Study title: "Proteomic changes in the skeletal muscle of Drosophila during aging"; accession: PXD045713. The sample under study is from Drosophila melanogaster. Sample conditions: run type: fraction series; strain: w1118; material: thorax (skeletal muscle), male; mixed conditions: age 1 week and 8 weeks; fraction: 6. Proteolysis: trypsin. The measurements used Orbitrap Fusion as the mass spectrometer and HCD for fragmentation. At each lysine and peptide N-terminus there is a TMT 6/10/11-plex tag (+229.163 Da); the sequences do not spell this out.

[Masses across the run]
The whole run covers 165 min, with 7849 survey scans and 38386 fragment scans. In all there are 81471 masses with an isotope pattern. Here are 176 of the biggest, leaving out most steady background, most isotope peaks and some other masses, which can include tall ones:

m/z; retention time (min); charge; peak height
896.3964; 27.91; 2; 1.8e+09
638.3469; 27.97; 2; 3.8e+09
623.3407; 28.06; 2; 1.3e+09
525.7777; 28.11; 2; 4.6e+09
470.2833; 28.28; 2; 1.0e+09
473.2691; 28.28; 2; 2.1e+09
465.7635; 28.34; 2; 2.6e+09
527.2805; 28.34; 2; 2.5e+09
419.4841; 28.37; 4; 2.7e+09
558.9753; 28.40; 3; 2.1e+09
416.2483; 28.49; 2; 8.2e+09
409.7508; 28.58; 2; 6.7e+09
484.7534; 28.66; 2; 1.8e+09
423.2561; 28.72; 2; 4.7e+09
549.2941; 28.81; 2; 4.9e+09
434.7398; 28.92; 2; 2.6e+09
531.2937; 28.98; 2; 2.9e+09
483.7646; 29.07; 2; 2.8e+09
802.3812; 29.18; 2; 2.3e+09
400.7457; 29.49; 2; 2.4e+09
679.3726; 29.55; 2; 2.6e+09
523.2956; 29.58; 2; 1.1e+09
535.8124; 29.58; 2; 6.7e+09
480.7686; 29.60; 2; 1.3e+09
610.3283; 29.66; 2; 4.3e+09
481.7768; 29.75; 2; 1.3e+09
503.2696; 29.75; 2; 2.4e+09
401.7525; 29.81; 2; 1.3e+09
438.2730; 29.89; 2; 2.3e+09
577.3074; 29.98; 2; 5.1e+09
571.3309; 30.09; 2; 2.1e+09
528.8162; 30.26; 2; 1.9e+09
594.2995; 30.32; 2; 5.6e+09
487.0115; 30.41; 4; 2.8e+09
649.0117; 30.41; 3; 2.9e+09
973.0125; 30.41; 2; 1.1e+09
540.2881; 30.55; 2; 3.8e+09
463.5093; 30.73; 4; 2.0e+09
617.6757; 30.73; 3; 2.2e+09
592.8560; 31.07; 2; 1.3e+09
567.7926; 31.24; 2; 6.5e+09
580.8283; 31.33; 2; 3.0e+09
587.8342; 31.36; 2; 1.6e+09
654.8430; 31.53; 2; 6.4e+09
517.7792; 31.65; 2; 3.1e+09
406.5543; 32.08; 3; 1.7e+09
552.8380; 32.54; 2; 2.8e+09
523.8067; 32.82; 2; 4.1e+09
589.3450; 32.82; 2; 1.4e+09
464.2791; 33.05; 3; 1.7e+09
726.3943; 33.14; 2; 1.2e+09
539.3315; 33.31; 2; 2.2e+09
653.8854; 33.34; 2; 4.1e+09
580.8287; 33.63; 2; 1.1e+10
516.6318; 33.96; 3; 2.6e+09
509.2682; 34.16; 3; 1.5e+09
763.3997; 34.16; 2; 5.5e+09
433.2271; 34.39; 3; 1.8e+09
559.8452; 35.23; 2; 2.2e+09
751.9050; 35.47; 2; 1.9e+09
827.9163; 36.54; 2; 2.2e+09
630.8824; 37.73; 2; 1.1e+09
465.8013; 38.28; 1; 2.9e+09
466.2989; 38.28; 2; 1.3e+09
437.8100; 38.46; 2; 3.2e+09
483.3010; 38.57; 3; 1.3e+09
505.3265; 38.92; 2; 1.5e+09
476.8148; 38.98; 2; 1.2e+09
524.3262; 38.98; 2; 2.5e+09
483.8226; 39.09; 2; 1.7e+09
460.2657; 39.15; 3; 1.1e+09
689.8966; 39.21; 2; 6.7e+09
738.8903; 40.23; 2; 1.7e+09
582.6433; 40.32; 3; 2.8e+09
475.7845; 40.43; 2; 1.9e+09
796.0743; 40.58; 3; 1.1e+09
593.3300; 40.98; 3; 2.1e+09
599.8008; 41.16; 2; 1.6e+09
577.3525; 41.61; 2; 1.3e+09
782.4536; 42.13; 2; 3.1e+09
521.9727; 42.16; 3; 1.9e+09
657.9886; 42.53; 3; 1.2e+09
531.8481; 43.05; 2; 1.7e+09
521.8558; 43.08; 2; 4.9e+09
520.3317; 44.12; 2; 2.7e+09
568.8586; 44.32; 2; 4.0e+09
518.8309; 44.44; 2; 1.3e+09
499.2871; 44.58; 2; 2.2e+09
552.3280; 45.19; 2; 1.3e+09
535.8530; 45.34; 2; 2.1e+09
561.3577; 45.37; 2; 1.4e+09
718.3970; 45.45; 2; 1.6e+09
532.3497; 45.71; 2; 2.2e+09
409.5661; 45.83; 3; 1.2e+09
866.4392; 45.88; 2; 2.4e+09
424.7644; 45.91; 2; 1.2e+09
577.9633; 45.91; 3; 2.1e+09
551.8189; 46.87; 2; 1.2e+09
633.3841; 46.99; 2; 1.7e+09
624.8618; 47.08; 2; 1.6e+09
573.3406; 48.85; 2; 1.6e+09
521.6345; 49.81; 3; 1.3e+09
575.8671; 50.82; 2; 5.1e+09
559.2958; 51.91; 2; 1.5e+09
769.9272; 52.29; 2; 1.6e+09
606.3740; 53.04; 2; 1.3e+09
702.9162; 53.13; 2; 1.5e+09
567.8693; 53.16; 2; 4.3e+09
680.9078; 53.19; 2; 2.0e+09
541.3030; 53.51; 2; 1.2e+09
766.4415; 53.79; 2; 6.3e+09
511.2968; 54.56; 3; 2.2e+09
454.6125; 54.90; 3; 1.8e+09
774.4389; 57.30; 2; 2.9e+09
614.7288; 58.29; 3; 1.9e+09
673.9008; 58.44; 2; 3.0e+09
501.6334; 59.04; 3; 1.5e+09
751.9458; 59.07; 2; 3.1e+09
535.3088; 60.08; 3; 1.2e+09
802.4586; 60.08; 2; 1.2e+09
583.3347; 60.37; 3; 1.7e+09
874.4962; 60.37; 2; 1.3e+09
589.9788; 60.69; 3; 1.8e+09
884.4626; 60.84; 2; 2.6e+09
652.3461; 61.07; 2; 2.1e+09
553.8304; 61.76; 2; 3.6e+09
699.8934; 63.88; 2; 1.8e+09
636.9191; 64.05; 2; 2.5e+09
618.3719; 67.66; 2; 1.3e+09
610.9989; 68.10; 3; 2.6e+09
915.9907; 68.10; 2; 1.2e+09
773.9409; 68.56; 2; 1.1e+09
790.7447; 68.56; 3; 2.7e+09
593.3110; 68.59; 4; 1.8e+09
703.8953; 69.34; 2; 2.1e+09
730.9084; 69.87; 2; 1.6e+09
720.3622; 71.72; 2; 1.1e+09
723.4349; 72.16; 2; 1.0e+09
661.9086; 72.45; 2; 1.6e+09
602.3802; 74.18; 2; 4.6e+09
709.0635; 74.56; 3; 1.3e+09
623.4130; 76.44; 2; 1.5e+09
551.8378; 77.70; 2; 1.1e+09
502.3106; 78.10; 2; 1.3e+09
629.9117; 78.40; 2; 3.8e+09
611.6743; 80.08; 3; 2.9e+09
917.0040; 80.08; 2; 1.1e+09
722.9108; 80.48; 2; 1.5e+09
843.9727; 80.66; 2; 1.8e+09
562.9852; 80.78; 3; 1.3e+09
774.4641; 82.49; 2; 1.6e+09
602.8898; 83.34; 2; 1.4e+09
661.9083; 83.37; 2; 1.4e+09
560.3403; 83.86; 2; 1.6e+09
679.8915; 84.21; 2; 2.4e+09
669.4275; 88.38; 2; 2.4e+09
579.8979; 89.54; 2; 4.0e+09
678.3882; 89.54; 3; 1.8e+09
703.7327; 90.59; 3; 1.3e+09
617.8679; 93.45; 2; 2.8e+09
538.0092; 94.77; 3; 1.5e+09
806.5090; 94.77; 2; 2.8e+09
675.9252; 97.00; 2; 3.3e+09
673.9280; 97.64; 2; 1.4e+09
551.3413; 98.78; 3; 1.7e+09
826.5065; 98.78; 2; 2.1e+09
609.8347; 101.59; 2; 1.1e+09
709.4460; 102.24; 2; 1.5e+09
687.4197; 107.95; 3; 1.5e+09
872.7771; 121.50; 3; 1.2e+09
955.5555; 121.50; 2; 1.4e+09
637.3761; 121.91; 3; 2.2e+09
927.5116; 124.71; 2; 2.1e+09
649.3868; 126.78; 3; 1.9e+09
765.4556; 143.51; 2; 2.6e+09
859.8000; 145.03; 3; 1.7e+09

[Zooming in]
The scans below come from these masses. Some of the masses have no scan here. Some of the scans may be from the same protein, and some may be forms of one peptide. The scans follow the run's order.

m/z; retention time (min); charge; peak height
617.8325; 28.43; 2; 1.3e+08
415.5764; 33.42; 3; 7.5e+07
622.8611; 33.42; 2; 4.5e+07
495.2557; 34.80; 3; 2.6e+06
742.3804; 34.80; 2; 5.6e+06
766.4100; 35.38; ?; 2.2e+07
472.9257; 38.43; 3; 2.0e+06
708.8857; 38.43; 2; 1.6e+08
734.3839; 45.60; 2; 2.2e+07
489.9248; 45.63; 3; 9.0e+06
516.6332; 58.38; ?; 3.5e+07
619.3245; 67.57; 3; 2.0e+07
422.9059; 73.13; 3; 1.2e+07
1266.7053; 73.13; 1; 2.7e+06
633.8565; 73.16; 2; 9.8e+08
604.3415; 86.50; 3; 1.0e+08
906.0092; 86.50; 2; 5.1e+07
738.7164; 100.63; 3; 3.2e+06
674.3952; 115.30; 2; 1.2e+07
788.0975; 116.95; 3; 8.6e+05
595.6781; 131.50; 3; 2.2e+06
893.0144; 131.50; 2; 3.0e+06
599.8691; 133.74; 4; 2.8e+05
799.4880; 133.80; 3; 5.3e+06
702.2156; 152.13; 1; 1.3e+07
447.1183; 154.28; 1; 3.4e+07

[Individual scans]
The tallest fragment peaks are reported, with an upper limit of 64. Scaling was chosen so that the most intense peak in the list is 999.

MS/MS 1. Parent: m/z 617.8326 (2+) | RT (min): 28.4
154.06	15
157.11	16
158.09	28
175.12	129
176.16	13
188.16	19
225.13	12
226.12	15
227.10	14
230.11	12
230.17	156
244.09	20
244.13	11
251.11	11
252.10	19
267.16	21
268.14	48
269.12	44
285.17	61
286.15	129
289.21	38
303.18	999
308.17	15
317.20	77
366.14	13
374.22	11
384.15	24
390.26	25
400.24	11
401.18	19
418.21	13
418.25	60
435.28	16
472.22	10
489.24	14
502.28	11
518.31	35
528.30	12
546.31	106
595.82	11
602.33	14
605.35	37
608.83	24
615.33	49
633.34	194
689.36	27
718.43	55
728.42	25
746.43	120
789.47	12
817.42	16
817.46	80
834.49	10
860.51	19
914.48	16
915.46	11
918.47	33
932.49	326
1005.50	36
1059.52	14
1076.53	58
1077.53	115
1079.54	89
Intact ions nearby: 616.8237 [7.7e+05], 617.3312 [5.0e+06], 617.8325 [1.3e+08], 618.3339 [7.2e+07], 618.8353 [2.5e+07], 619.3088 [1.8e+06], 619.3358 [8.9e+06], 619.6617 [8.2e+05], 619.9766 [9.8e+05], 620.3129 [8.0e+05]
Putative peptide: STQSLADQR
Conf.: near certain
Close rivals: -
From: F-actin-capping protein subunit beta (cpb, P48603)
Matched peaks: 303.18: y2; 932.49: b7; 633.34: b4; 230.17: whole tag; 175.12: y1; 286.15: y2-17; 746.43: b5; 546.31: b3; 817.46: b6; 317.20: b1; 285.17: y2-18; 418.25: b2; 718.43: a5; 615.33: b4-18; 289.21: a1; 605.35: a4; 518.31: a3; 918.47: y8; 158.09: y1-17; 689.36: y6; 390.26: a2; 728.42: b5-18; 608.83: prec-18(2+); 244.09: internal-DQ; 401.18: y3-17; 157.11: y1-18; 914.48: b7-18; 817.42: y7; 602.33: y5; 489.24: y4; 418.21: y3; 528.30: b3-18; 230.11: internal-TQ; 789.47: a6; 915.46: b7-17; 400.24: b2-18; 472.22: y4-17

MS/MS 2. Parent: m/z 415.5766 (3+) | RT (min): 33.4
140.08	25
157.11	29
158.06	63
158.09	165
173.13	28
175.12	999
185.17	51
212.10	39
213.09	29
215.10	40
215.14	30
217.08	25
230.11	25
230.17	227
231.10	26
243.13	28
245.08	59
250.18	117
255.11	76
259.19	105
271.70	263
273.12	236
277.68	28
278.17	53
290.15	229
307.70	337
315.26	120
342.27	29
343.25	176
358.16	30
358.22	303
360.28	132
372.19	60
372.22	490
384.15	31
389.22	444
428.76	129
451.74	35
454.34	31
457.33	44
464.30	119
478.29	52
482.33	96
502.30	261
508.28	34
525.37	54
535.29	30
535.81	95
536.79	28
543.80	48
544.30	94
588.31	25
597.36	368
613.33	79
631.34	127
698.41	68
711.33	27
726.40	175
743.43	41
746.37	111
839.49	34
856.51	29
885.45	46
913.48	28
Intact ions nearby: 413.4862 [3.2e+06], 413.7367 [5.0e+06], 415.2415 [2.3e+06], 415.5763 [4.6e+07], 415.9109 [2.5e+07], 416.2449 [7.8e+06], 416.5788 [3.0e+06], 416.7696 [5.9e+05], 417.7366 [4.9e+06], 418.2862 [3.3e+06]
Putative peptide: IRDELVDR
Conf.: near certain
Close rivals: -
From: Uroporphyrinogen decarboxylase (Urod, Q9V595)
Matched peaks: 175.12: y1; 372.22: b4(2+); 389.22: y3; 597.36: b3-17; 307.70: b3(2+); 502.30: y4; 273.12: y2-17; 290.15: y2; 230.17: whole tag; 343.25: b1; 726.40: b4-17; 158.09: y1-17; 428.76: b5(2+); 631.34: y5; 315.26: a1; 250.18: b2(2+); 746.37: y6; 482.33: b2-17; 535.81: b7(2+); 613.33: y5-18; 372.19: y3-17; 245.08: internal-DE; 478.29: b6(2+); 885.45: y7-17; 743.43: b4; 215.10: internal-VD; 451.74: y7(2+); 839.49: b5-17; 358.16: internal-DEL; 215.14: internal-EL-28; 856.51: b5; 157.11: y1-18; 243.13: internal-EL; 217.08: internal-DE-28

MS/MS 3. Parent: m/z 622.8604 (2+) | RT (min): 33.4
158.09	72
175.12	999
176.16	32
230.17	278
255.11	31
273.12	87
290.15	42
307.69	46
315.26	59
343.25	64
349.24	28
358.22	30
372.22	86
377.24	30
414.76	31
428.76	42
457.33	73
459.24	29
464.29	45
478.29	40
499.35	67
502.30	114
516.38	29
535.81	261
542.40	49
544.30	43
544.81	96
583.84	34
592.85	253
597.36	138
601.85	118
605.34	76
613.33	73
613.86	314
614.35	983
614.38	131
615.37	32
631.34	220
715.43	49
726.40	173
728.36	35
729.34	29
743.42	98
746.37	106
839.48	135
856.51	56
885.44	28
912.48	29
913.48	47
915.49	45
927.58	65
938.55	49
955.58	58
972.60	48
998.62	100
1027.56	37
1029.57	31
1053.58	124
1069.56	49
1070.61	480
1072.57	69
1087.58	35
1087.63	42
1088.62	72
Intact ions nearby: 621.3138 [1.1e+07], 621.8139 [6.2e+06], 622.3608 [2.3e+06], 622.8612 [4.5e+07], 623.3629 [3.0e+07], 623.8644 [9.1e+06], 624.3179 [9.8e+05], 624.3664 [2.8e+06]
The same neutral mass as scan 2, in a different charge state and at about the same time. The peaks in common include that scan's b5(2+), b6(2+), b7(2+), y1, y2, y4, y5 and y6.
Putative peptide: IRDELVDR
Conf.: near certain
Close rivals: -
From: Uroporphyrinogen decarboxylase (Urod, Q9V595)
Matched peaks: 175.12: y1; 614.35: prec-17(2+); 1070.61: b7; 613.86: prec-18(2+); 230.17: whole tag; 535.81: b7(2+); 631.34: y5; 726.40: b4-17; 597.36: b3-17; 839.48: b5-17; 614.38: b3; 1053.58: b7-17; 502.30: y4; 746.37: y6; 743.42: b4; 273.12: y2-17; 372.22: b4(2+); 613.33: y5-18; 158.09: y1-17; 499.35: b2; 927.58: a6; 343.25: b1; 315.26: a1; 955.58: b6; 856.51: b5; 715.43: a4; 938.55: b6-17; 290.15: y2; 428.76: b5(2+); 478.29: b6(2+); 728.36: y6-18; 729.34: y6-17; 885.44: y7-17

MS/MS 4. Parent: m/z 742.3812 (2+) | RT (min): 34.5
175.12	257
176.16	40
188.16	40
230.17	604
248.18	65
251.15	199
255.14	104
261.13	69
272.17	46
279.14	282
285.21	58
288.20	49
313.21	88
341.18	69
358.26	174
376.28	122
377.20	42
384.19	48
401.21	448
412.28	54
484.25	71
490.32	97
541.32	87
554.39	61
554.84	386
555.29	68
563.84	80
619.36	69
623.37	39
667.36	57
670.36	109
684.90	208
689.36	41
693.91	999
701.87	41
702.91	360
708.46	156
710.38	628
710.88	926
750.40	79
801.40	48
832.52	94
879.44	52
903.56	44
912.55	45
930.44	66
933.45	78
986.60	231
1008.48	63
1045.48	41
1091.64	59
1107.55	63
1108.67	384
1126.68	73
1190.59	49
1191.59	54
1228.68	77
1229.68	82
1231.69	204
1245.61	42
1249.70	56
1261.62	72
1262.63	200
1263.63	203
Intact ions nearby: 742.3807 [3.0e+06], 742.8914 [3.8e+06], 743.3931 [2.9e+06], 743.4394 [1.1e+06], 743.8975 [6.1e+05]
Putative peptide: M(+15.99)VEEMENK
Conf.: very likely
Close rivals: -
From: F-actin-capping protein subunit beta (cpb, P48603)
Matched peaks: 710.88: prec-64(2+) iso1; 710.38: prec-64(2+); 230.17: whole tag; 358.26: y1-18; 376.28: y1; 670.36: b4-64; 490.32: y2; 541.32: b3-64; 750.40: y4; 619.36: y3; 930.44: b6-64; 1008.48: y6; 1107.55: y7; 412.28: b2-64; 879.44: y5; 801.40: b5-64; 377.20: b1

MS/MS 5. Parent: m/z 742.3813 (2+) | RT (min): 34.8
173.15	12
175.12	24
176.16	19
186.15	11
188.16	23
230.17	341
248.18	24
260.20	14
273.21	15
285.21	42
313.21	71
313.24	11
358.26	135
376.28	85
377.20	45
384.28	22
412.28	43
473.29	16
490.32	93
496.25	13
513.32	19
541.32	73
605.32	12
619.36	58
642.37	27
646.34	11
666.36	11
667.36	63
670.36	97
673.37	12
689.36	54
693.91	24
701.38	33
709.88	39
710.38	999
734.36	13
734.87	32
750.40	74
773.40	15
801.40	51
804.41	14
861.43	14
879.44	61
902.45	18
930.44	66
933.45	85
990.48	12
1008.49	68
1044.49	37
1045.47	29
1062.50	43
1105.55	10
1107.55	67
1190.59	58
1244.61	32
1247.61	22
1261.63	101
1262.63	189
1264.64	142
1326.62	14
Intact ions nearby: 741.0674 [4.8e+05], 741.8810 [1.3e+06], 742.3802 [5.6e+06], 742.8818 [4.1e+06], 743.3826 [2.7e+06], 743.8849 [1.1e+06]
Same precursor as scan 4 and at about the same time. Recurring here: scan 4's b1, y1, y2, y3, y4, y5, y6 and y7.
Putative peptide: M(+15.99)VEEMENK
Conf.: near certain
Close rivals: -
From: F-actin-capping protein subunit beta (cpb, P48603)
Matched peaks: 710.38: prec-64(2+); 230.17: whole tag; 358.26: y1-18; 670.36: b4-64; 490.32: y2; 376.28: y1; 750.40: y4; 541.32: b3-64; 1008.49: y6; 1107.55: y7; 930.44: b6-64; 879.44: y5; 619.36: y3; 801.40: b5-64; 377.20: b1; 412.28: b2-64; 1044.49: b7-64; 473.29: y2-17; 861.43: y5-18; 734.36: b4; 605.32: b3; 990.48: y6-18

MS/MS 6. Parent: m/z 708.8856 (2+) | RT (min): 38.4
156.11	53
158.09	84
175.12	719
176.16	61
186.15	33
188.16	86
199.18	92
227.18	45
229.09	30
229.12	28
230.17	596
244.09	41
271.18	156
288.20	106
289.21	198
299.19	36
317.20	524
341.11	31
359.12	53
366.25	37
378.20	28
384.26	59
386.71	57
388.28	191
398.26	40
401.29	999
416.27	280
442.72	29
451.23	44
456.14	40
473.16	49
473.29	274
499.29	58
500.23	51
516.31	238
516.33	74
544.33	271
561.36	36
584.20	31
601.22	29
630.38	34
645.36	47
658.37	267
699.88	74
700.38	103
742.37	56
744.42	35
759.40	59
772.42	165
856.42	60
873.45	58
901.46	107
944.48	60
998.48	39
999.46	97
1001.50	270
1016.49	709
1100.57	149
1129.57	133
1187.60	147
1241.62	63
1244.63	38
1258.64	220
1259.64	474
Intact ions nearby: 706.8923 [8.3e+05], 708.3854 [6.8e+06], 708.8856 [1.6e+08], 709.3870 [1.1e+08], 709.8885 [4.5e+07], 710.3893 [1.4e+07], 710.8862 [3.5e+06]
Putative peptide: SVGANNEDLIR
Conf.: near certain
Close rivals: -
From: Protein-L-isoaspartate(D-aspartate) O-methyltransferase (Pcmt, Q27869)
Matched peaks: 401.29: y3; 175.12: y1; 1016.49: b8; 230.17: whole tag; 317.20: b1; 416.27: b2; 473.29: b3; 544.33: b4; 1001.50: y9; 658.37: b5; 516.31: y4; 289.21: a1; 388.28: a2; 772.42: b6; 271.18: y2-17; 1100.57: y10; 1129.57: b9; 901.46: b7; 288.20: y2; 700.38: prec-17(2+); 999.46: b8-17; 199.18: internal-LI-28; 158.09: y1-17; 516.33: a4; 699.88: prec-18(2+); 944.48: y8; 856.42: y7-17; 759.40: y6; 384.26: y3-17; 873.45: y7; 499.29: y4-17; 742.37: y6-17; 359.12: internal-NED; 473.16: internal-NNED; 645.36: y5; 227.18: internal-LI; 244.09: internal-NE; 398.26: b2-18; 998.48: b8-18; 744.42: a6; 630.38: a5; 341.11: internal-NED-18; 229.09: internal-NN; 229.12: internal-DL

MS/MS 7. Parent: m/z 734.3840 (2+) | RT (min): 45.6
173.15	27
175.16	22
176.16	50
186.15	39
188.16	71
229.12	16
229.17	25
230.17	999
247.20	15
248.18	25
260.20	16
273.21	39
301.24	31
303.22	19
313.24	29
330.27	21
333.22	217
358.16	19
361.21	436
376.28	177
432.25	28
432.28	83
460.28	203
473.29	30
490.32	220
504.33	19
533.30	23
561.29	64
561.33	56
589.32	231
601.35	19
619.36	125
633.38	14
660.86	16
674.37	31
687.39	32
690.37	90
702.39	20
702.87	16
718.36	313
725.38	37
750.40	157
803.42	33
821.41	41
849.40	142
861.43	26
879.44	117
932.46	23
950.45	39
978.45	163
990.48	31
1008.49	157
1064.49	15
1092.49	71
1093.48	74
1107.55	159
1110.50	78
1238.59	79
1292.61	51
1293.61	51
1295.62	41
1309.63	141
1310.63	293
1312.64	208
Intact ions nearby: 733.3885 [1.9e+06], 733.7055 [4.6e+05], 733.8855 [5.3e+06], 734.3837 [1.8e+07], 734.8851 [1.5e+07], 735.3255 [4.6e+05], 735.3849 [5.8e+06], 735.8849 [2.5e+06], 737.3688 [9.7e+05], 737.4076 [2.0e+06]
Against scan 4, the neutral mass is about 15.99 Da lighter. Shared peaks include scan 4's y1, y2, y3, y4, y5, y6 and y7. Moved by the same mass: scan 4's b1 to 361.21.
Putative peptide: MVEEMENK
Conf.: near certain
Close rivals: -
From: F-actin-capping protein subunit beta (cpb, P48603)
Matched peaks: 230.17: whole tag; 361.21: b1; 718.36: b4; 589.32: b3; 490.32: y2; 333.22: a1; 460.28: b2; 376.28: y1; 978.45: b6; 1107.55: y7; 1008.49: y6; 750.40: y4; 849.40: b5; 619.36: y3; 879.44: y5; 690.37: a4; 432.28: a2; 1092.49: b7; 561.33: a3; 821.41: a5; 950.45: a6; 725.38: prec-18(2+); 990.48: y6-18; 473.29: y2-17; 861.43: y5-18; 601.35: y3-18; 358.16: internal-VEE; 229.12: internal-VE; 1064.49: a7

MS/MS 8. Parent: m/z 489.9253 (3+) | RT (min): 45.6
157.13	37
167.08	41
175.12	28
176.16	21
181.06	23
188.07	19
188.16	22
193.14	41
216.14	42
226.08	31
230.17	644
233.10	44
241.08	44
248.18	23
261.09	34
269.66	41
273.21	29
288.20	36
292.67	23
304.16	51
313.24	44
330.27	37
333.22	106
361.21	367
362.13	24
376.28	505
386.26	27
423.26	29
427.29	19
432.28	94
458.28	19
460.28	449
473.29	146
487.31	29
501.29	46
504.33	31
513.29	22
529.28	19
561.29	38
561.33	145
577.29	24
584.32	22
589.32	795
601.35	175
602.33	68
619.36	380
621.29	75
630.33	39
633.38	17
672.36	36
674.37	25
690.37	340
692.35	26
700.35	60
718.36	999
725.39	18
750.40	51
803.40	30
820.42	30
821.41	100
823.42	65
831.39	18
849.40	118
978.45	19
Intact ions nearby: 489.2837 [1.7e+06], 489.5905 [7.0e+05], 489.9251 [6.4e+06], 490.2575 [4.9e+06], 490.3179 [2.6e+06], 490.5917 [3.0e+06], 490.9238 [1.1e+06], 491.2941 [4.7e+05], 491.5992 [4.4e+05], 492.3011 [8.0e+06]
Same neutral mass as scan 7, in a different charge state and at about the same time. Recurring here: that scan's b2, b3, b4, b5, b6, y1, y3 and y4.
Putative peptide: MVEEMENK
Conf.: near certain
Close rivals: -
From: F-actin-capping protein subunit beta (cpb, P48603)
Matched peaks: 718.36: b4; 589.32: b3; 230.17: whole tag; 376.28: y1; 460.28: b2; 619.36: y3; 361.21: b1; 690.37: a4; 601.35: y3-18; 473.29: y2-17; 561.33: a3; 849.40: b5; 333.22: a1; 821.41: a5; 432.28: a2; 602.33: y3-17; 700.35: b4-18; 750.40: y4; 233.10: internal-EM-28; 261.09: internal-EM; 978.45: b6; 831.39: b5-18

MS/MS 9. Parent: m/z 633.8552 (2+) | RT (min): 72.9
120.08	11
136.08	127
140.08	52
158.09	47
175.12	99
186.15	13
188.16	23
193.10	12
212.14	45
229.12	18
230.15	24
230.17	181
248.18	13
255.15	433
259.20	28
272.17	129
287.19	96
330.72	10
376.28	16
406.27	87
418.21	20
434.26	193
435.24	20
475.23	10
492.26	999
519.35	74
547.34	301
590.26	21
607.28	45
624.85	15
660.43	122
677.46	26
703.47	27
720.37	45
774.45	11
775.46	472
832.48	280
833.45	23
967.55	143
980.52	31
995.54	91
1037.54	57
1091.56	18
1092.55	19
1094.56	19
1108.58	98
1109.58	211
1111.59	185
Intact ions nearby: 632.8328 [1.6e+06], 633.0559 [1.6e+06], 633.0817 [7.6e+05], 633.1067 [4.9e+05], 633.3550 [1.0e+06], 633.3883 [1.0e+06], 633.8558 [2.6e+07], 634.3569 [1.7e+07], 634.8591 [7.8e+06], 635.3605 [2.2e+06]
Putative peptide: GFLIDGYPR
Conf.: near certain
Close rivals: -
From: Adenylate kinase 1 (Ak1, Q8IQG9)
Matched peaks: 492.26: y4; 775.46: b5; 255.15: y2-17; 547.34: b3; 832.48: b6; 434.26: b2; 230.17: whole tag; 967.55: a7; 272.17: y2; 136.08: imm. Y; 660.43: b4; 175.12: y1; 287.19: b1; 995.54: b7; 406.27: a2; 519.35: a3; 158.09: y1-17; 720.37: y6; 607.28: y5; 980.52: y8; 259.20: a1; 833.45: y7; 590.26: y5-17; 418.21: y3-17; 435.24: y3; 229.12: internal-ID; 624.85: prec-18(2+); 120.08: imm. F; 475.23: y4-17

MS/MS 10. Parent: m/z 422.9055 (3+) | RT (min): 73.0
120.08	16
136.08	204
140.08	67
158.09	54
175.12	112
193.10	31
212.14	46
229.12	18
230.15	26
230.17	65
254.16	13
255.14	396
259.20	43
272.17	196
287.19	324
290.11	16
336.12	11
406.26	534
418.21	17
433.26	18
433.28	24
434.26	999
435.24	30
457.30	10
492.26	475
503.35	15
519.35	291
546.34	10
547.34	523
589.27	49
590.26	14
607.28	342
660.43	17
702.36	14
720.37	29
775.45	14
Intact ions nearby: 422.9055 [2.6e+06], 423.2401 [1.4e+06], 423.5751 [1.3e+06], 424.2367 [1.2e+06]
The same neutral mass as scan 9, in a different charge state and at about the same time. Recurring here: that scan's b4, b5, y1, y2, y3, y4, y5 and y6.
Putative peptide: GFLIDGYPR
Conf.: near certain
Close rivals: -
From: Adenylate kinase 1 (Ak1, Q8IQG9)
Matched peaks: 434.26: b2; 406.26: a2; 547.34: b3; 492.26: y4; 255.14: y2-17; 607.28: y5; 287.19: b1; 519.35: a3; 136.08: imm. Y; 272.17: y2; 175.12: y1; 230.17: whole tag; 158.09: y1-17; 589.27: y5-18; 259.20: a1; 435.24: y3; 720.37: y6; 229.12: internal-ID; 660.43: b4; 418.21: y3-17; 120.08: imm. F; 775.45: b5; 702.36: y6-18; 590.26: y5-17; 254.16: y2-18; 336.12: internal-DGY

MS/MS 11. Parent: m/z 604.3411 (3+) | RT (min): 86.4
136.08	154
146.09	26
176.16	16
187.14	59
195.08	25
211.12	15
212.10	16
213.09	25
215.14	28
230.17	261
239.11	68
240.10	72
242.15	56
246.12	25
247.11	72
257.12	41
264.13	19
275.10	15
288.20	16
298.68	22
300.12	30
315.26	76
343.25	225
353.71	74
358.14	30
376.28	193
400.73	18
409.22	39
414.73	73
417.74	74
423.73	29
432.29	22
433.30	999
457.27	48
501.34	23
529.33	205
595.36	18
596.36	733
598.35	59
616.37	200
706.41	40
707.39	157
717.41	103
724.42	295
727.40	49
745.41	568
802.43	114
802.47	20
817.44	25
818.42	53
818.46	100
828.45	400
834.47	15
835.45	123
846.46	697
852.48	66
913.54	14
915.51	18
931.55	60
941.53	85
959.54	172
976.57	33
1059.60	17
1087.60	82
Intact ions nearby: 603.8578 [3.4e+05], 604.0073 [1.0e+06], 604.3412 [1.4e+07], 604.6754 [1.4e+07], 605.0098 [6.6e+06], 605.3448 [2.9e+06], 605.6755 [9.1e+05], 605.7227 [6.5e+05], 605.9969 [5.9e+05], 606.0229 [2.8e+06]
Putative peptide: IWSETLQQYGK
Conf.: near certain
Close rivals: -
From: RH24570p (CG2907, Q8IGG7)
Matched peaks: 433.30: y2; 596.36: y3; 846.46: b5; 745.41: b4; 828.45: b5-18; 724.42: y4; 230.17: whole tag; 343.25: b1; 529.33: b2; 616.37: b3; 376.28: y1; 959.54: b6; 707.39: y4-17; 136.08: imm. Y; 835.45: y5-17; 717.41: a4; 818.46: a5; 941.53: b6-18; 1087.60: b7; 315.26: a1; 852.48: y5; 931.55: a6; 187.14: internal-TL-28; 598.35: b3-18; 242.15: internal-LQ; 727.40: b4-18; 257.12: internal-QQ; 706.41: y4-18; 215.14: internal-TL; 501.34: a2; 298.68: y3(2+); 1059.60: a7

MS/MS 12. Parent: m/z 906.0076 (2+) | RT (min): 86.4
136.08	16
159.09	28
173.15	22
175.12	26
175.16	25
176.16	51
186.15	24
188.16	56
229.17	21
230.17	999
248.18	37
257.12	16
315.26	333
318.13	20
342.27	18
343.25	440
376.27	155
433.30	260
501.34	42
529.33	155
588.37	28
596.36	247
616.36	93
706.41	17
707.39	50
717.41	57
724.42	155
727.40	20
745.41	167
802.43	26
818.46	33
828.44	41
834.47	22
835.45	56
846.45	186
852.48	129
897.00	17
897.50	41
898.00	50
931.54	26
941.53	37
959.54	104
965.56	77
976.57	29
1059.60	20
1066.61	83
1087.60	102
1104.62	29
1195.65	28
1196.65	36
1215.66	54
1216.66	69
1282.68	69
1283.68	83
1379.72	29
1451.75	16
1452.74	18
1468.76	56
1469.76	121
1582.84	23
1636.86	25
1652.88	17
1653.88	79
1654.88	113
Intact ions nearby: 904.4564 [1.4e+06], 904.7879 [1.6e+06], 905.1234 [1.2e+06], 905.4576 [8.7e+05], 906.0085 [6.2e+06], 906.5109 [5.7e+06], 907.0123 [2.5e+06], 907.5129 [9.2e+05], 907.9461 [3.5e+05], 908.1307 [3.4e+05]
Same neutral mass as scan 11, in a different charge state and at about the same time. Recurring here: scan 11's b5, b6, b7, y1, y2, y3, y4 and y5.
Putative peptide: IWSETLQQYGK
Conf.: near certain
Close rivals: -
From: RH24570p (CG2907, Q8IGG7)
Matched peaks: 230.17: whole tag; 343.25: b1; 315.26: a1; 433.30: y2; 596.36: y3; 846.45: b5; 745.41: b4; 376.27: y1; 724.42: y4; 529.33: b2; 852.48: y5; 959.54: b6; 1087.60: b7; 616.36: b3; 1283.68: y9 iso1; 1066.61: y7; 965.56: y6; 1216.66: b8 iso1; 1282.68: y9; 717.41: a4; 1468.76: y10; 835.45: y5-17; 1215.66: b8; 898.00: prec-17(2+) iso1; 707.39: y4-17; 501.34: a2; 828.44: b5-18; 897.50: prec-17(2+); 941.53: b6-18; 1196.65: y8 iso1; 818.46: a5; 588.37: a3; 1195.65: y8; 159.09: imm. W; 931.54: a6; 318.13: internal-SET; 727.40: b4-18; 1059.60: a7; 706.41: y4-18; 897.00: prec-18(2+); 136.08: imm. Y; 257.12: internal-QQ

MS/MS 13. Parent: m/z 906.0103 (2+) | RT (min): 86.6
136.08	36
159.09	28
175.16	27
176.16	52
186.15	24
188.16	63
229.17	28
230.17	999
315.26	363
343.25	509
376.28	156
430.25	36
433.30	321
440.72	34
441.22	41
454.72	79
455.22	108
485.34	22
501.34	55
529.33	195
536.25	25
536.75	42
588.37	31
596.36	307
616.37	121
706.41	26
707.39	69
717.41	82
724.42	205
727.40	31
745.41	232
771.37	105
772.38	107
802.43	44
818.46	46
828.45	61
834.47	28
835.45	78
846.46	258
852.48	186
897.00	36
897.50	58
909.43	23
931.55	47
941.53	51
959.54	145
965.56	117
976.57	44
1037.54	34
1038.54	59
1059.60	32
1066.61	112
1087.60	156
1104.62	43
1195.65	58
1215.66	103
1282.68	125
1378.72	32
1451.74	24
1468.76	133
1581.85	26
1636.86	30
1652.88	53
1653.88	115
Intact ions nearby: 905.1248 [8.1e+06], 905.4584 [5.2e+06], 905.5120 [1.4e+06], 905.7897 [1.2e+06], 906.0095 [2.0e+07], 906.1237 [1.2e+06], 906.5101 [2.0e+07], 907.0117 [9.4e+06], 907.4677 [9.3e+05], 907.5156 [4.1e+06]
Same neutral mass as scan 11, in a different charge state and at about the same time. Shared peaks include scan 11's b5, b6, b7, y1, y2, y3, y4 and y5.
Putative peptide: IWSETLQQYGK
Conf.: near certain
Close rivals: -
From: RH24570p (CG2907, Q8IGG7)
Matched peaks: 230.17: whole tag; 343.25: b1; 315.26: a1; 433.30: y2; 596.36: y3; 846.46: b5; 745.41: b4; 724.42: y4; 529.33: b2; 852.48: y5; 376.28: y1; 1087.60: b7; 959.54: b6; 1468.76: y10; 1282.68: y9; 616.37: b3; 965.56: y6; 1066.61: y7; 1215.66: b8; 717.41: a4; 835.45: y5-17; 707.39: y4-17; 828.45: b5-18; 897.50: prec-17(2+); 1195.65: y8; 501.34: a2; 941.53: b6-18; 931.55: a6; 818.46: a5; 897.00: prec-18(2+); 136.08: imm. Y; 1378.72: b9; 1059.60: a7; 588.37: a3; 727.40: b4-18; 159.09: imm. W; 706.41: y4-18; 1451.74: y10-17

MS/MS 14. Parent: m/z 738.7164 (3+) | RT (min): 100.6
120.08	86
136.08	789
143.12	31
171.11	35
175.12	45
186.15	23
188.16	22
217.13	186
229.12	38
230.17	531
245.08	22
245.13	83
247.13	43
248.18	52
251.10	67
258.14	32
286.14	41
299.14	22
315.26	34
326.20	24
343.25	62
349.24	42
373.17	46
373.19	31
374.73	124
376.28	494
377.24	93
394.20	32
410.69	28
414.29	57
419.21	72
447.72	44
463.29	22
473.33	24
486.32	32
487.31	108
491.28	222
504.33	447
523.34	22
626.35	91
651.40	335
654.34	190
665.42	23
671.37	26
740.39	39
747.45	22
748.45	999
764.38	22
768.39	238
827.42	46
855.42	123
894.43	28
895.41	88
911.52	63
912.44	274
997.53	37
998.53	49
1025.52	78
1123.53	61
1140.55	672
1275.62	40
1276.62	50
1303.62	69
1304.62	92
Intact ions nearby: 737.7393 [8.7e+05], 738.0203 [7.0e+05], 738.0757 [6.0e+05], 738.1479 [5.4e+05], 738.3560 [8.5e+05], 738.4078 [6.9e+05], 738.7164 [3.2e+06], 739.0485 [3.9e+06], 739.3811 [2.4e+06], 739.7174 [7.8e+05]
Putative peptide: FNYNSGLDYYPFQK
Conf.: near certain
Close rivals: -
From: Small ribosomal subunit protein bS6m (mRpS6, Q9VZD5)
Matched peaks: 748.45: y4; 136.08: imm. Y; 1140.55: b8; 230.17: whole tag; 376.28: y1; 504.33: y2; 651.40: y3; 912.44: b6; 768.39: b4; 491.28: b2; 654.34: b3; 217.13: internal-PF-28; 374.73: y4(2+); 855.42: b5; 487.31: y2-17; 377.24: b1; 1304.62: b9 iso1; 626.35: a3; 895.41: b6-17; 120.08: imm. F; 245.13: internal-PF; 1025.52: b7; 1303.62: b9; 911.52: y5; 1123.53: b8-17; 1276.62: a9 iso1; 373.17: internal-SGLD; 827.42: a5; 349.24: a1; 286.14: internal-GLD; 1275.62: a9; 740.39: a4; 229.12: internal-LD; 997.53: a7; 171.11: internal-GL; 486.32: y2-18; 258.14: internal-SGL; 143.12: internal-GL-28; 373.19: internal-PFQ; 894.43: b6-18; 326.20: y3(2+); 463.29: a2

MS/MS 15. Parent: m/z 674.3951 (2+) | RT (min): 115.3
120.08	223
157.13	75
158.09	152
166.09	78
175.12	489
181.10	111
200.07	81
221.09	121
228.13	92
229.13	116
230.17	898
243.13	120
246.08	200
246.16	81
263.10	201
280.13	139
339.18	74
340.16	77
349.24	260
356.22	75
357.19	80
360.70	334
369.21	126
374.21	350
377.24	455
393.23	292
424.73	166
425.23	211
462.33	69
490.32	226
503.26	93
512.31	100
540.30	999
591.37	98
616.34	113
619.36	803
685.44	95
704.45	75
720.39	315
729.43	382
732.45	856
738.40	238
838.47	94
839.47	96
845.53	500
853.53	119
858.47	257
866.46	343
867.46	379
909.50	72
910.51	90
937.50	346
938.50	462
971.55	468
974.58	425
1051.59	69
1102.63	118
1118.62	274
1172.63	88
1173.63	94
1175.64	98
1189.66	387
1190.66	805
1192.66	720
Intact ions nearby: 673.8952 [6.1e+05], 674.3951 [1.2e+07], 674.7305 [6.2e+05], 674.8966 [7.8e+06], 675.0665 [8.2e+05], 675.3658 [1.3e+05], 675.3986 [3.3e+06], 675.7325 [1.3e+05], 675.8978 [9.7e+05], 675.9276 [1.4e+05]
Putative peptide: FLELLEQAR
Conf.: near certain
Close rivals: -
From: Neuferricin homolog (CG12056, Q9W376)
Matched peaks: 230.17: whole tag; 732.45: b4; 619.36: b3; 845.53: b5; 175.12: y1; 971.55: y8; 377.24: b1; 974.58: b6; 729.43: y6; 374.21: y3; 349.24: a1; 858.47: y7; 490.32: b2; 120.08: imm. F; 158.09: y1-17; 243.13: internal-LE; 1102.63: b7; 229.13: y2-17; 616.34: y5; 591.37: a3; 503.26: y4; 246.16: y2; 357.19: y3-17; 356.22: internal-LEL; 704.45: a4; 462.33: a2

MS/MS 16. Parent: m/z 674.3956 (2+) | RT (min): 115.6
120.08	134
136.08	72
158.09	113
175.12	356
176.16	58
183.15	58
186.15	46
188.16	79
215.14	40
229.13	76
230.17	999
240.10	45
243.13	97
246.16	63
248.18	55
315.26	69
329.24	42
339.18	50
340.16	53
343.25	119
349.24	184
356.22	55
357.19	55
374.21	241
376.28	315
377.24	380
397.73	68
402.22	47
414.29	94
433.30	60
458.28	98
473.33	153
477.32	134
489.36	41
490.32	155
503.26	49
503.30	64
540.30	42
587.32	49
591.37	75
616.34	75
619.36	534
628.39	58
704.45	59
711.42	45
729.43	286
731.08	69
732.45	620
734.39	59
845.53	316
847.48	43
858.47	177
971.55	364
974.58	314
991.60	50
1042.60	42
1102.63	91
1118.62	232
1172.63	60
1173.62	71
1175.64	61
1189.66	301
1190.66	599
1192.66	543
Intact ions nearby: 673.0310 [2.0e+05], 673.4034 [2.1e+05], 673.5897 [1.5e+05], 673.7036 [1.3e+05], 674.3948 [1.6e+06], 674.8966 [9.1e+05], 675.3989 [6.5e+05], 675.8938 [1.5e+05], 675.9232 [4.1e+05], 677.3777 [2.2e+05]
The same precursor as scan 15 and at about the same time. The peaks in common include scan 15's y1, y2, y3, y4, y5, y6, y7 and y8.
Putative peptide: FLELLEQAR
Conf.: near certain
Close rivals: -
From: Neuferricin homolog (CG12056, Q9W376)
Matched peaks: 230.17: whole tag; 732.45: b4; 619.36: b3; 377.24: b1; 971.55: y8; 175.12: y1; 845.53: b5; 974.58: b6; 729.43: y6; 374.21: y3; 349.24: a1; 858.47: y7; 490.32: b2; 120.08: imm. F; 158.09: y1-17; 243.13: internal-LE; 1102.63: b7; 229.13: y2-17; 616.34: y5; 591.37: a3; 246.16: y2; 704.45: a4; 356.22: internal-LEL; 357.19: y3-17; 503.26: y4; 215.14: internal-LE-28

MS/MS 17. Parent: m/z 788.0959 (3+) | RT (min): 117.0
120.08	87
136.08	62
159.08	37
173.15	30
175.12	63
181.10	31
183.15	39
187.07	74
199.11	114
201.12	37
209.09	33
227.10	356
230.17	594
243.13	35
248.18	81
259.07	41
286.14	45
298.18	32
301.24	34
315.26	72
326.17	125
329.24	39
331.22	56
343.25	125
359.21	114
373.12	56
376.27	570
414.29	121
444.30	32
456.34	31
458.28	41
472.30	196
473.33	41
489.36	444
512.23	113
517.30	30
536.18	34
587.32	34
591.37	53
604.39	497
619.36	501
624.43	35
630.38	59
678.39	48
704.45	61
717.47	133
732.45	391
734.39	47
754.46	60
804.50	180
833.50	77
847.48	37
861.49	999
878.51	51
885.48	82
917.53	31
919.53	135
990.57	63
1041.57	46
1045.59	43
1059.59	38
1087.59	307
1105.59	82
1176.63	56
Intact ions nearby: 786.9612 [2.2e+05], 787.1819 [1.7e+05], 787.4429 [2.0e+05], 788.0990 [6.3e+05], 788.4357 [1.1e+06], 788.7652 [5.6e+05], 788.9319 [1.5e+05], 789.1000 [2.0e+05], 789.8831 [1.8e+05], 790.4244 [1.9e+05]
Putative peptide: ELFIEPEVADADSIDLK
Conf.: near certain
Close rivals: -
From: Flap endonuclease 1 (Fen1, Q7K7A9)
Matched peaks: 861.49: b5; 230.17: whole tag; 376.27: y1; 619.36: b3; 604.39: y3; 489.36: y2; 732.45: b4; 227.10: internal-EP; 1087.59: b7; 472.30: b2; 804.50: y5; 919.53: y6; 717.47: y4; 326.17: internal-PEV; 359.21: b1; 199.11: internal-EP-28; 512.23: internal-PEVAD; 120.08: imm. F; 1105.59: y8; 833.50: a5; 187.07: internal-AD; 990.57: y7; 704.45: a4; 1176.63: y9; 331.22: a1; 591.37: a3; 286.14: internal-VAD; 1059.59: a7; 159.08: internal-AD-28; 201.12: internal-SI; 243.13: internal-IE; 209.09: internal-EP-18; 444.30: a2

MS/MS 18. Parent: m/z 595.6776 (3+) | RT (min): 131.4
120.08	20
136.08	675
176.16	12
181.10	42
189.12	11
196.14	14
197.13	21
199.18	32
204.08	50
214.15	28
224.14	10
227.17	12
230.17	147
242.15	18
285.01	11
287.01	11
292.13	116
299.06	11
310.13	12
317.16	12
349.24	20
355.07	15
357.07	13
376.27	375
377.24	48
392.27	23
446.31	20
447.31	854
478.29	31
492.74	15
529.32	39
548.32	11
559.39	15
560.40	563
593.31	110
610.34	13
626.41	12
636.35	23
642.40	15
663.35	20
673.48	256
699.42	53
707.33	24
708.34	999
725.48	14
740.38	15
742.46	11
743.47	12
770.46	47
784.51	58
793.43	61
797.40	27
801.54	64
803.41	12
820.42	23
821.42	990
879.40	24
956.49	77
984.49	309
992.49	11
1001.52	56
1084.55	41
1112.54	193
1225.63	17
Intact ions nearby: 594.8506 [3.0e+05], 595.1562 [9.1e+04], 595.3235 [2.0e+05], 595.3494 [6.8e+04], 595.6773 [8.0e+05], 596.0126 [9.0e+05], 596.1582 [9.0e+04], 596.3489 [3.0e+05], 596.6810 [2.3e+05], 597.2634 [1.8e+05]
Putative peptide: FTDDLYQLLAK
Conf.: near certain
Close rivals: -
From: Serpin 38F, isoform A (Spn38F, Q9VII7)
Matched peaks: 708.34: b4; 821.42: b5; 447.31: y2; 136.08: imm. Y; 560.40: y3; 376.27: y1; 984.49: b6; 673.48: y4; 1112.54: b7; 230.17: whole tag; 292.13: internal-YQ; 593.31: b3; 956.49: a6; 801.54: y5; 793.43: a5; 784.51: y5-17; 377.24: b1; 1084.55: a7; 199.18: internal-LL-28; 478.29: b2; 214.15: internal-QL-28; 120.08: imm. F; 349.24: a1; 242.15: internal-QL; 1225.63: b8; 227.17: internal-LL; 803.41: b5-18

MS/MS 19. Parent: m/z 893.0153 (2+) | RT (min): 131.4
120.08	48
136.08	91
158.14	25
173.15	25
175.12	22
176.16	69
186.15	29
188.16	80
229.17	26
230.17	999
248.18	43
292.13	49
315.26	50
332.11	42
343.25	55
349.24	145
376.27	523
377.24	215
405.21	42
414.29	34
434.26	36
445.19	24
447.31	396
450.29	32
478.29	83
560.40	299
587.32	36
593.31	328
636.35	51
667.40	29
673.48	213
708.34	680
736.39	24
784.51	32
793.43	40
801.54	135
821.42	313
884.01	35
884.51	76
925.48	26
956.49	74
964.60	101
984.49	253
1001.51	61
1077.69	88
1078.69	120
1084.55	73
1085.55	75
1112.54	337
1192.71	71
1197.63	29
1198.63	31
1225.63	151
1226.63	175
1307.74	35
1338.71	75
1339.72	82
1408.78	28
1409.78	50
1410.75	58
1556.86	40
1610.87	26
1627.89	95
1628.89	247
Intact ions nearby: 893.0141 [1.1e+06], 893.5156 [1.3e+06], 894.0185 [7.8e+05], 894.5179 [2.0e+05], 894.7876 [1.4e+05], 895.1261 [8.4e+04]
Same neutral mass as scan 18, at another charge and at about the same time. Shared peaks include scan 18's b6, b7, b8, y1, y2, y3, y4 and y5.
Putative peptide: FTDDLYQLLAK
Conf.: near certain
Close rivals: -
From: Serpin 38F, isoform A (Spn38F, Q9VII7)
Matched peaks: 230.17: whole tag; 708.34: b4; 376.27: y1; 447.31: y2; 1112.54: b7; 593.31: b3; 821.42: b5; 560.40: y3; 984.49: b6; 377.24: b1; 673.48: y4; 1226.63: b8 iso1; 1225.63: b8; 349.24: a1; 801.54: y5; 964.60: y6; 136.08: imm. Y; 1077.69: y7; 478.29: b2; 1339.72: b9 iso1; 884.51: prec-17(2+); 1085.55: a7 iso1; 1338.71: b9; 956.49: a6; 1084.55: a7; 1192.71: y8; 292.13: internal-YQ; 120.08: imm. F; 405.21: internal-LYQ; 332.11: internal-TDD; 793.43: a5; 884.01: prec-18(2+); 1307.74: y9; 784.51: y5-17; 450.29: a2; 1198.63: a8 iso1; 1197.63: a8; 1408.78: y10; 445.19: internal-TDDL

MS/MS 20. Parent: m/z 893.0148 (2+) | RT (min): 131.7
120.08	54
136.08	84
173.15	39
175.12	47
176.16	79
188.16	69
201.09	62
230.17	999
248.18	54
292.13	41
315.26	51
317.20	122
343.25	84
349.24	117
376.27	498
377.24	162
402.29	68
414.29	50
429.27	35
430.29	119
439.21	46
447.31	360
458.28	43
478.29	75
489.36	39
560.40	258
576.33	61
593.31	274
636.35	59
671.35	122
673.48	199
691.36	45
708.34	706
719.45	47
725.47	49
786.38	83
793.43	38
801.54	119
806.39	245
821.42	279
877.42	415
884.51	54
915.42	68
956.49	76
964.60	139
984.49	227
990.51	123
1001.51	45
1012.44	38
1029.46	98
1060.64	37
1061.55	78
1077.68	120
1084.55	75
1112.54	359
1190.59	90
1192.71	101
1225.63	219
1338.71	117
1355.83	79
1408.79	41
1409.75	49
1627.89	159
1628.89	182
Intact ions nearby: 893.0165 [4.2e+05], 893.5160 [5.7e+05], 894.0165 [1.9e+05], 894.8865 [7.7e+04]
Same precursor as scan 19 and at about the same time. Shared peaks include scan 19's y2, y3, y4, y5, y6, y7, y8 and y10.
Putative peptide: FTDDLYQLLAK
Conf.: near certain
Close rivals: -
From: Serpin 38F, isoform A (Spn38F, Q9VII7)
Matched peaks: 230.17: whole tag; 708.34: b4; 376.27: y1; 447.31: y2; 1112.54: b7; 821.42: b5; 593.31: b3; 560.40: y3; 984.49: b6; 1225.63: b8; 673.48: y4; 377.24: b1; 964.60: y6; 1077.68: y7; 430.29: y2-17; 801.54: y5; 349.24: a1; 1338.71: b9; 1192.71: y8; 136.08: imm. Y; 956.49: a6; 478.29: b2; 1084.55: a7; 120.08: imm. F; 1409.75: b10; 292.13: internal-YQ; 1408.79: y10; 793.43: a5

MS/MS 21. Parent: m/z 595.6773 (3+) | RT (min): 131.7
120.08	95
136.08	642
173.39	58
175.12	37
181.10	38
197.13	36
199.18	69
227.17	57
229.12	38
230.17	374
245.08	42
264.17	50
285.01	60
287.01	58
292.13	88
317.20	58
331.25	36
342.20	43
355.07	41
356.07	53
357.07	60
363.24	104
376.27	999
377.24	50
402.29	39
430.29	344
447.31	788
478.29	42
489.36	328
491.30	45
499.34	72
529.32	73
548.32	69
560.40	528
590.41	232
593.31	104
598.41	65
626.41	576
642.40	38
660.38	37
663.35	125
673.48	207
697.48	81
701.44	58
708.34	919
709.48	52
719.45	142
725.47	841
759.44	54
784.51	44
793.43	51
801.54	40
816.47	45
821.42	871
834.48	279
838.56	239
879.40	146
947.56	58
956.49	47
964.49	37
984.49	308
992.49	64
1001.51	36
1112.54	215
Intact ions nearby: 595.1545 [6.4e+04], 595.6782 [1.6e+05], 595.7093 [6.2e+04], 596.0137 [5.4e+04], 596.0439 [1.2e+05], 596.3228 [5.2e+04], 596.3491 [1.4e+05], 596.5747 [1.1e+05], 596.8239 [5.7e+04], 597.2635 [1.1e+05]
The same precursor as scan 18 and at about the same time. Recurring here: scan 18's b5, b6, b7, y1, y2, y3, y4 and y5.
Putative peptide: FTDDLYQLLAK
Conf.: near certain
Close rivals: -
From: Serpin 38F, isoform A (Spn38F, Q9VII7)
Matched peaks: 376.27: y1; 708.34: b4; 821.42: b5; 447.31: y2; 136.08: imm. Y; 560.40: y3; 230.17: whole tag; 430.29: y2-17; 984.49: b6; 1112.54: b7; 673.48: y4; 593.31: b3; 120.08: imm. F; 292.13: internal-YQ; 199.18: internal-LL-28; 227.17: internal-LL; 793.43: a5; 377.24: b1; 956.49: a6; 784.51: y5-17; 478.29: b2; 801.54: y5; 229.12: internal-DL

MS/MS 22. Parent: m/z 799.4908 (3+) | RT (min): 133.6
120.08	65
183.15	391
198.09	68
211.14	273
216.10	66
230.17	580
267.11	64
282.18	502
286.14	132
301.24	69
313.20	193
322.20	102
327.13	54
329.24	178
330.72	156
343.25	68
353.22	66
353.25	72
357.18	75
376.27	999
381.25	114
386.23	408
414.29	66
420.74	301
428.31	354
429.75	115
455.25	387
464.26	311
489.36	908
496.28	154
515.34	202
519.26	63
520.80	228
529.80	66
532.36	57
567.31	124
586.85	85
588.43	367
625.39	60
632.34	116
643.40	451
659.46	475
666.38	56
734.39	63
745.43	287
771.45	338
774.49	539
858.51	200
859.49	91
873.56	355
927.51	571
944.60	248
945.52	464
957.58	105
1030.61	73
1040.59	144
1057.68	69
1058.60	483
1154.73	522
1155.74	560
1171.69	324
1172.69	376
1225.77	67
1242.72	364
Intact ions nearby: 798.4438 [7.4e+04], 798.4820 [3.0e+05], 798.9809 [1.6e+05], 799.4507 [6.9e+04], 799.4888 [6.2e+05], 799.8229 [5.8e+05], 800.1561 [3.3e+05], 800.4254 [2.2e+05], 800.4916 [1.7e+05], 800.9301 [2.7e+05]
Putative peptide: VVSQQSSLLAPIAVDAVLK
Conf.: near certain
Close rivals: -
From: T-complex protein 1 subunit delta (CCT4, Q9VK69)
Matched peaks: 376.27: y1; 489.36: y2; 230.17: whole tag; 927.51: b7-18; 1155.74: y9 iso1; 774.49: y5; 1154.73: y9; 282.18: internal-LAP; 1058.60: b8; 659.46: y4; 945.52: b7; 643.40: b4; 183.15: internal-PI-28; 1172.69: b9 iso1; 588.43: y3; 1242.72: b10; 873.56: y6; 428.31: b2; 771.45: b5; 1171.69: b9; 211.14: internal-PI; 944.60: y7; 515.34: b3; 329.24: b1; 496.28: internal-PIAVD; 1040.59: b8-18; 286.14: internal-AVD; 567.31: internal-PIAVDA; 381.25: internal-PIAV; 357.18: internal-AVDA; 1030.61: a8; 1057.68: y8; 301.24: a1; 198.09: internal-SQ-18; 1225.77: y10; 353.22: internal-APIA; 216.10: internal-SQ; 625.39: b4-18

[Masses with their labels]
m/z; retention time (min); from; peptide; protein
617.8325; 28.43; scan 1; STQSLADQR; cpb
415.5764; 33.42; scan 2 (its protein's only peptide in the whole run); IRDELVDR; Urod (rests on one peptide)
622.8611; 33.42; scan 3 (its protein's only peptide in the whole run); IRDELVDR; Urod (rests on one peptide)
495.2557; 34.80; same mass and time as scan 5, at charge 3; M(+15.99)VEEMENK; cpb
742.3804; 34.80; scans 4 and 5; M(+15.99)VEEMENK; cpb
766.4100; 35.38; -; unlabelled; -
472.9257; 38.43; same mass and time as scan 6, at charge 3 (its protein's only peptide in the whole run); SVGANNEDLIR; Pcmt (rests on one peptide)
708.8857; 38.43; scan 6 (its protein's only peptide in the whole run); SVGANNEDLIR; Pcmt (rests on one peptide)
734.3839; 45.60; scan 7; MVEEMENK; cpb
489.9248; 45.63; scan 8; MVEEMENK; cpb
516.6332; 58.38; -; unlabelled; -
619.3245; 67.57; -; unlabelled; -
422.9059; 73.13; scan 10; GFLIDGYPR; Ak1
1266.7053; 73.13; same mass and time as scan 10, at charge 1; GFLIDGYPR; Ak1
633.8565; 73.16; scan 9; GFLIDGYPR; Ak1
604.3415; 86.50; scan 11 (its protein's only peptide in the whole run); IWSETLQQYGK; RH24570p (Q8IGG7) (rests on one peptide)
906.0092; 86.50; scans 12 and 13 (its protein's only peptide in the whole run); IWSETLQQYGK; RH24570p (Q8IGG7) (rests on one peptide)
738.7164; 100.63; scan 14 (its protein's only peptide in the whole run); FNYNSGLDYYPFQK; mRpS6 (rests on one peptide)
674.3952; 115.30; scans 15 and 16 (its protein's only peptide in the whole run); FLELLEQAR; CG12056 (rests on one peptide)
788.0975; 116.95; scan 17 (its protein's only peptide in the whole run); ELFIEPEVADADSIDLK; Fen1 (rests on one peptide)
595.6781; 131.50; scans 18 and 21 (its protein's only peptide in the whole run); FTDDLYQLLAK; Spn38F (rests on one peptide)
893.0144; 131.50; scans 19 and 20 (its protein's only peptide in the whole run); FTDDLYQLLAK; Spn38F (rests on one peptide)
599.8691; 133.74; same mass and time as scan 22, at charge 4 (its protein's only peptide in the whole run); VVSQQSSLLAPIAVDAVLK; CCT4 (rests on one peptide)
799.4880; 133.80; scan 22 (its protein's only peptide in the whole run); VVSQQSSLLAPIAVDAVLK; CCT4 (rests on one peptide)
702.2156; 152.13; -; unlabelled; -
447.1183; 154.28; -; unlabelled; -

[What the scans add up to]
- Scans 1, 4, 5, 7 and 8: 2 peptides of F-actin-capping protein subunit beta (cpb, P48603). These scans cover residues 216-223 and 245-253 of its 276 residues.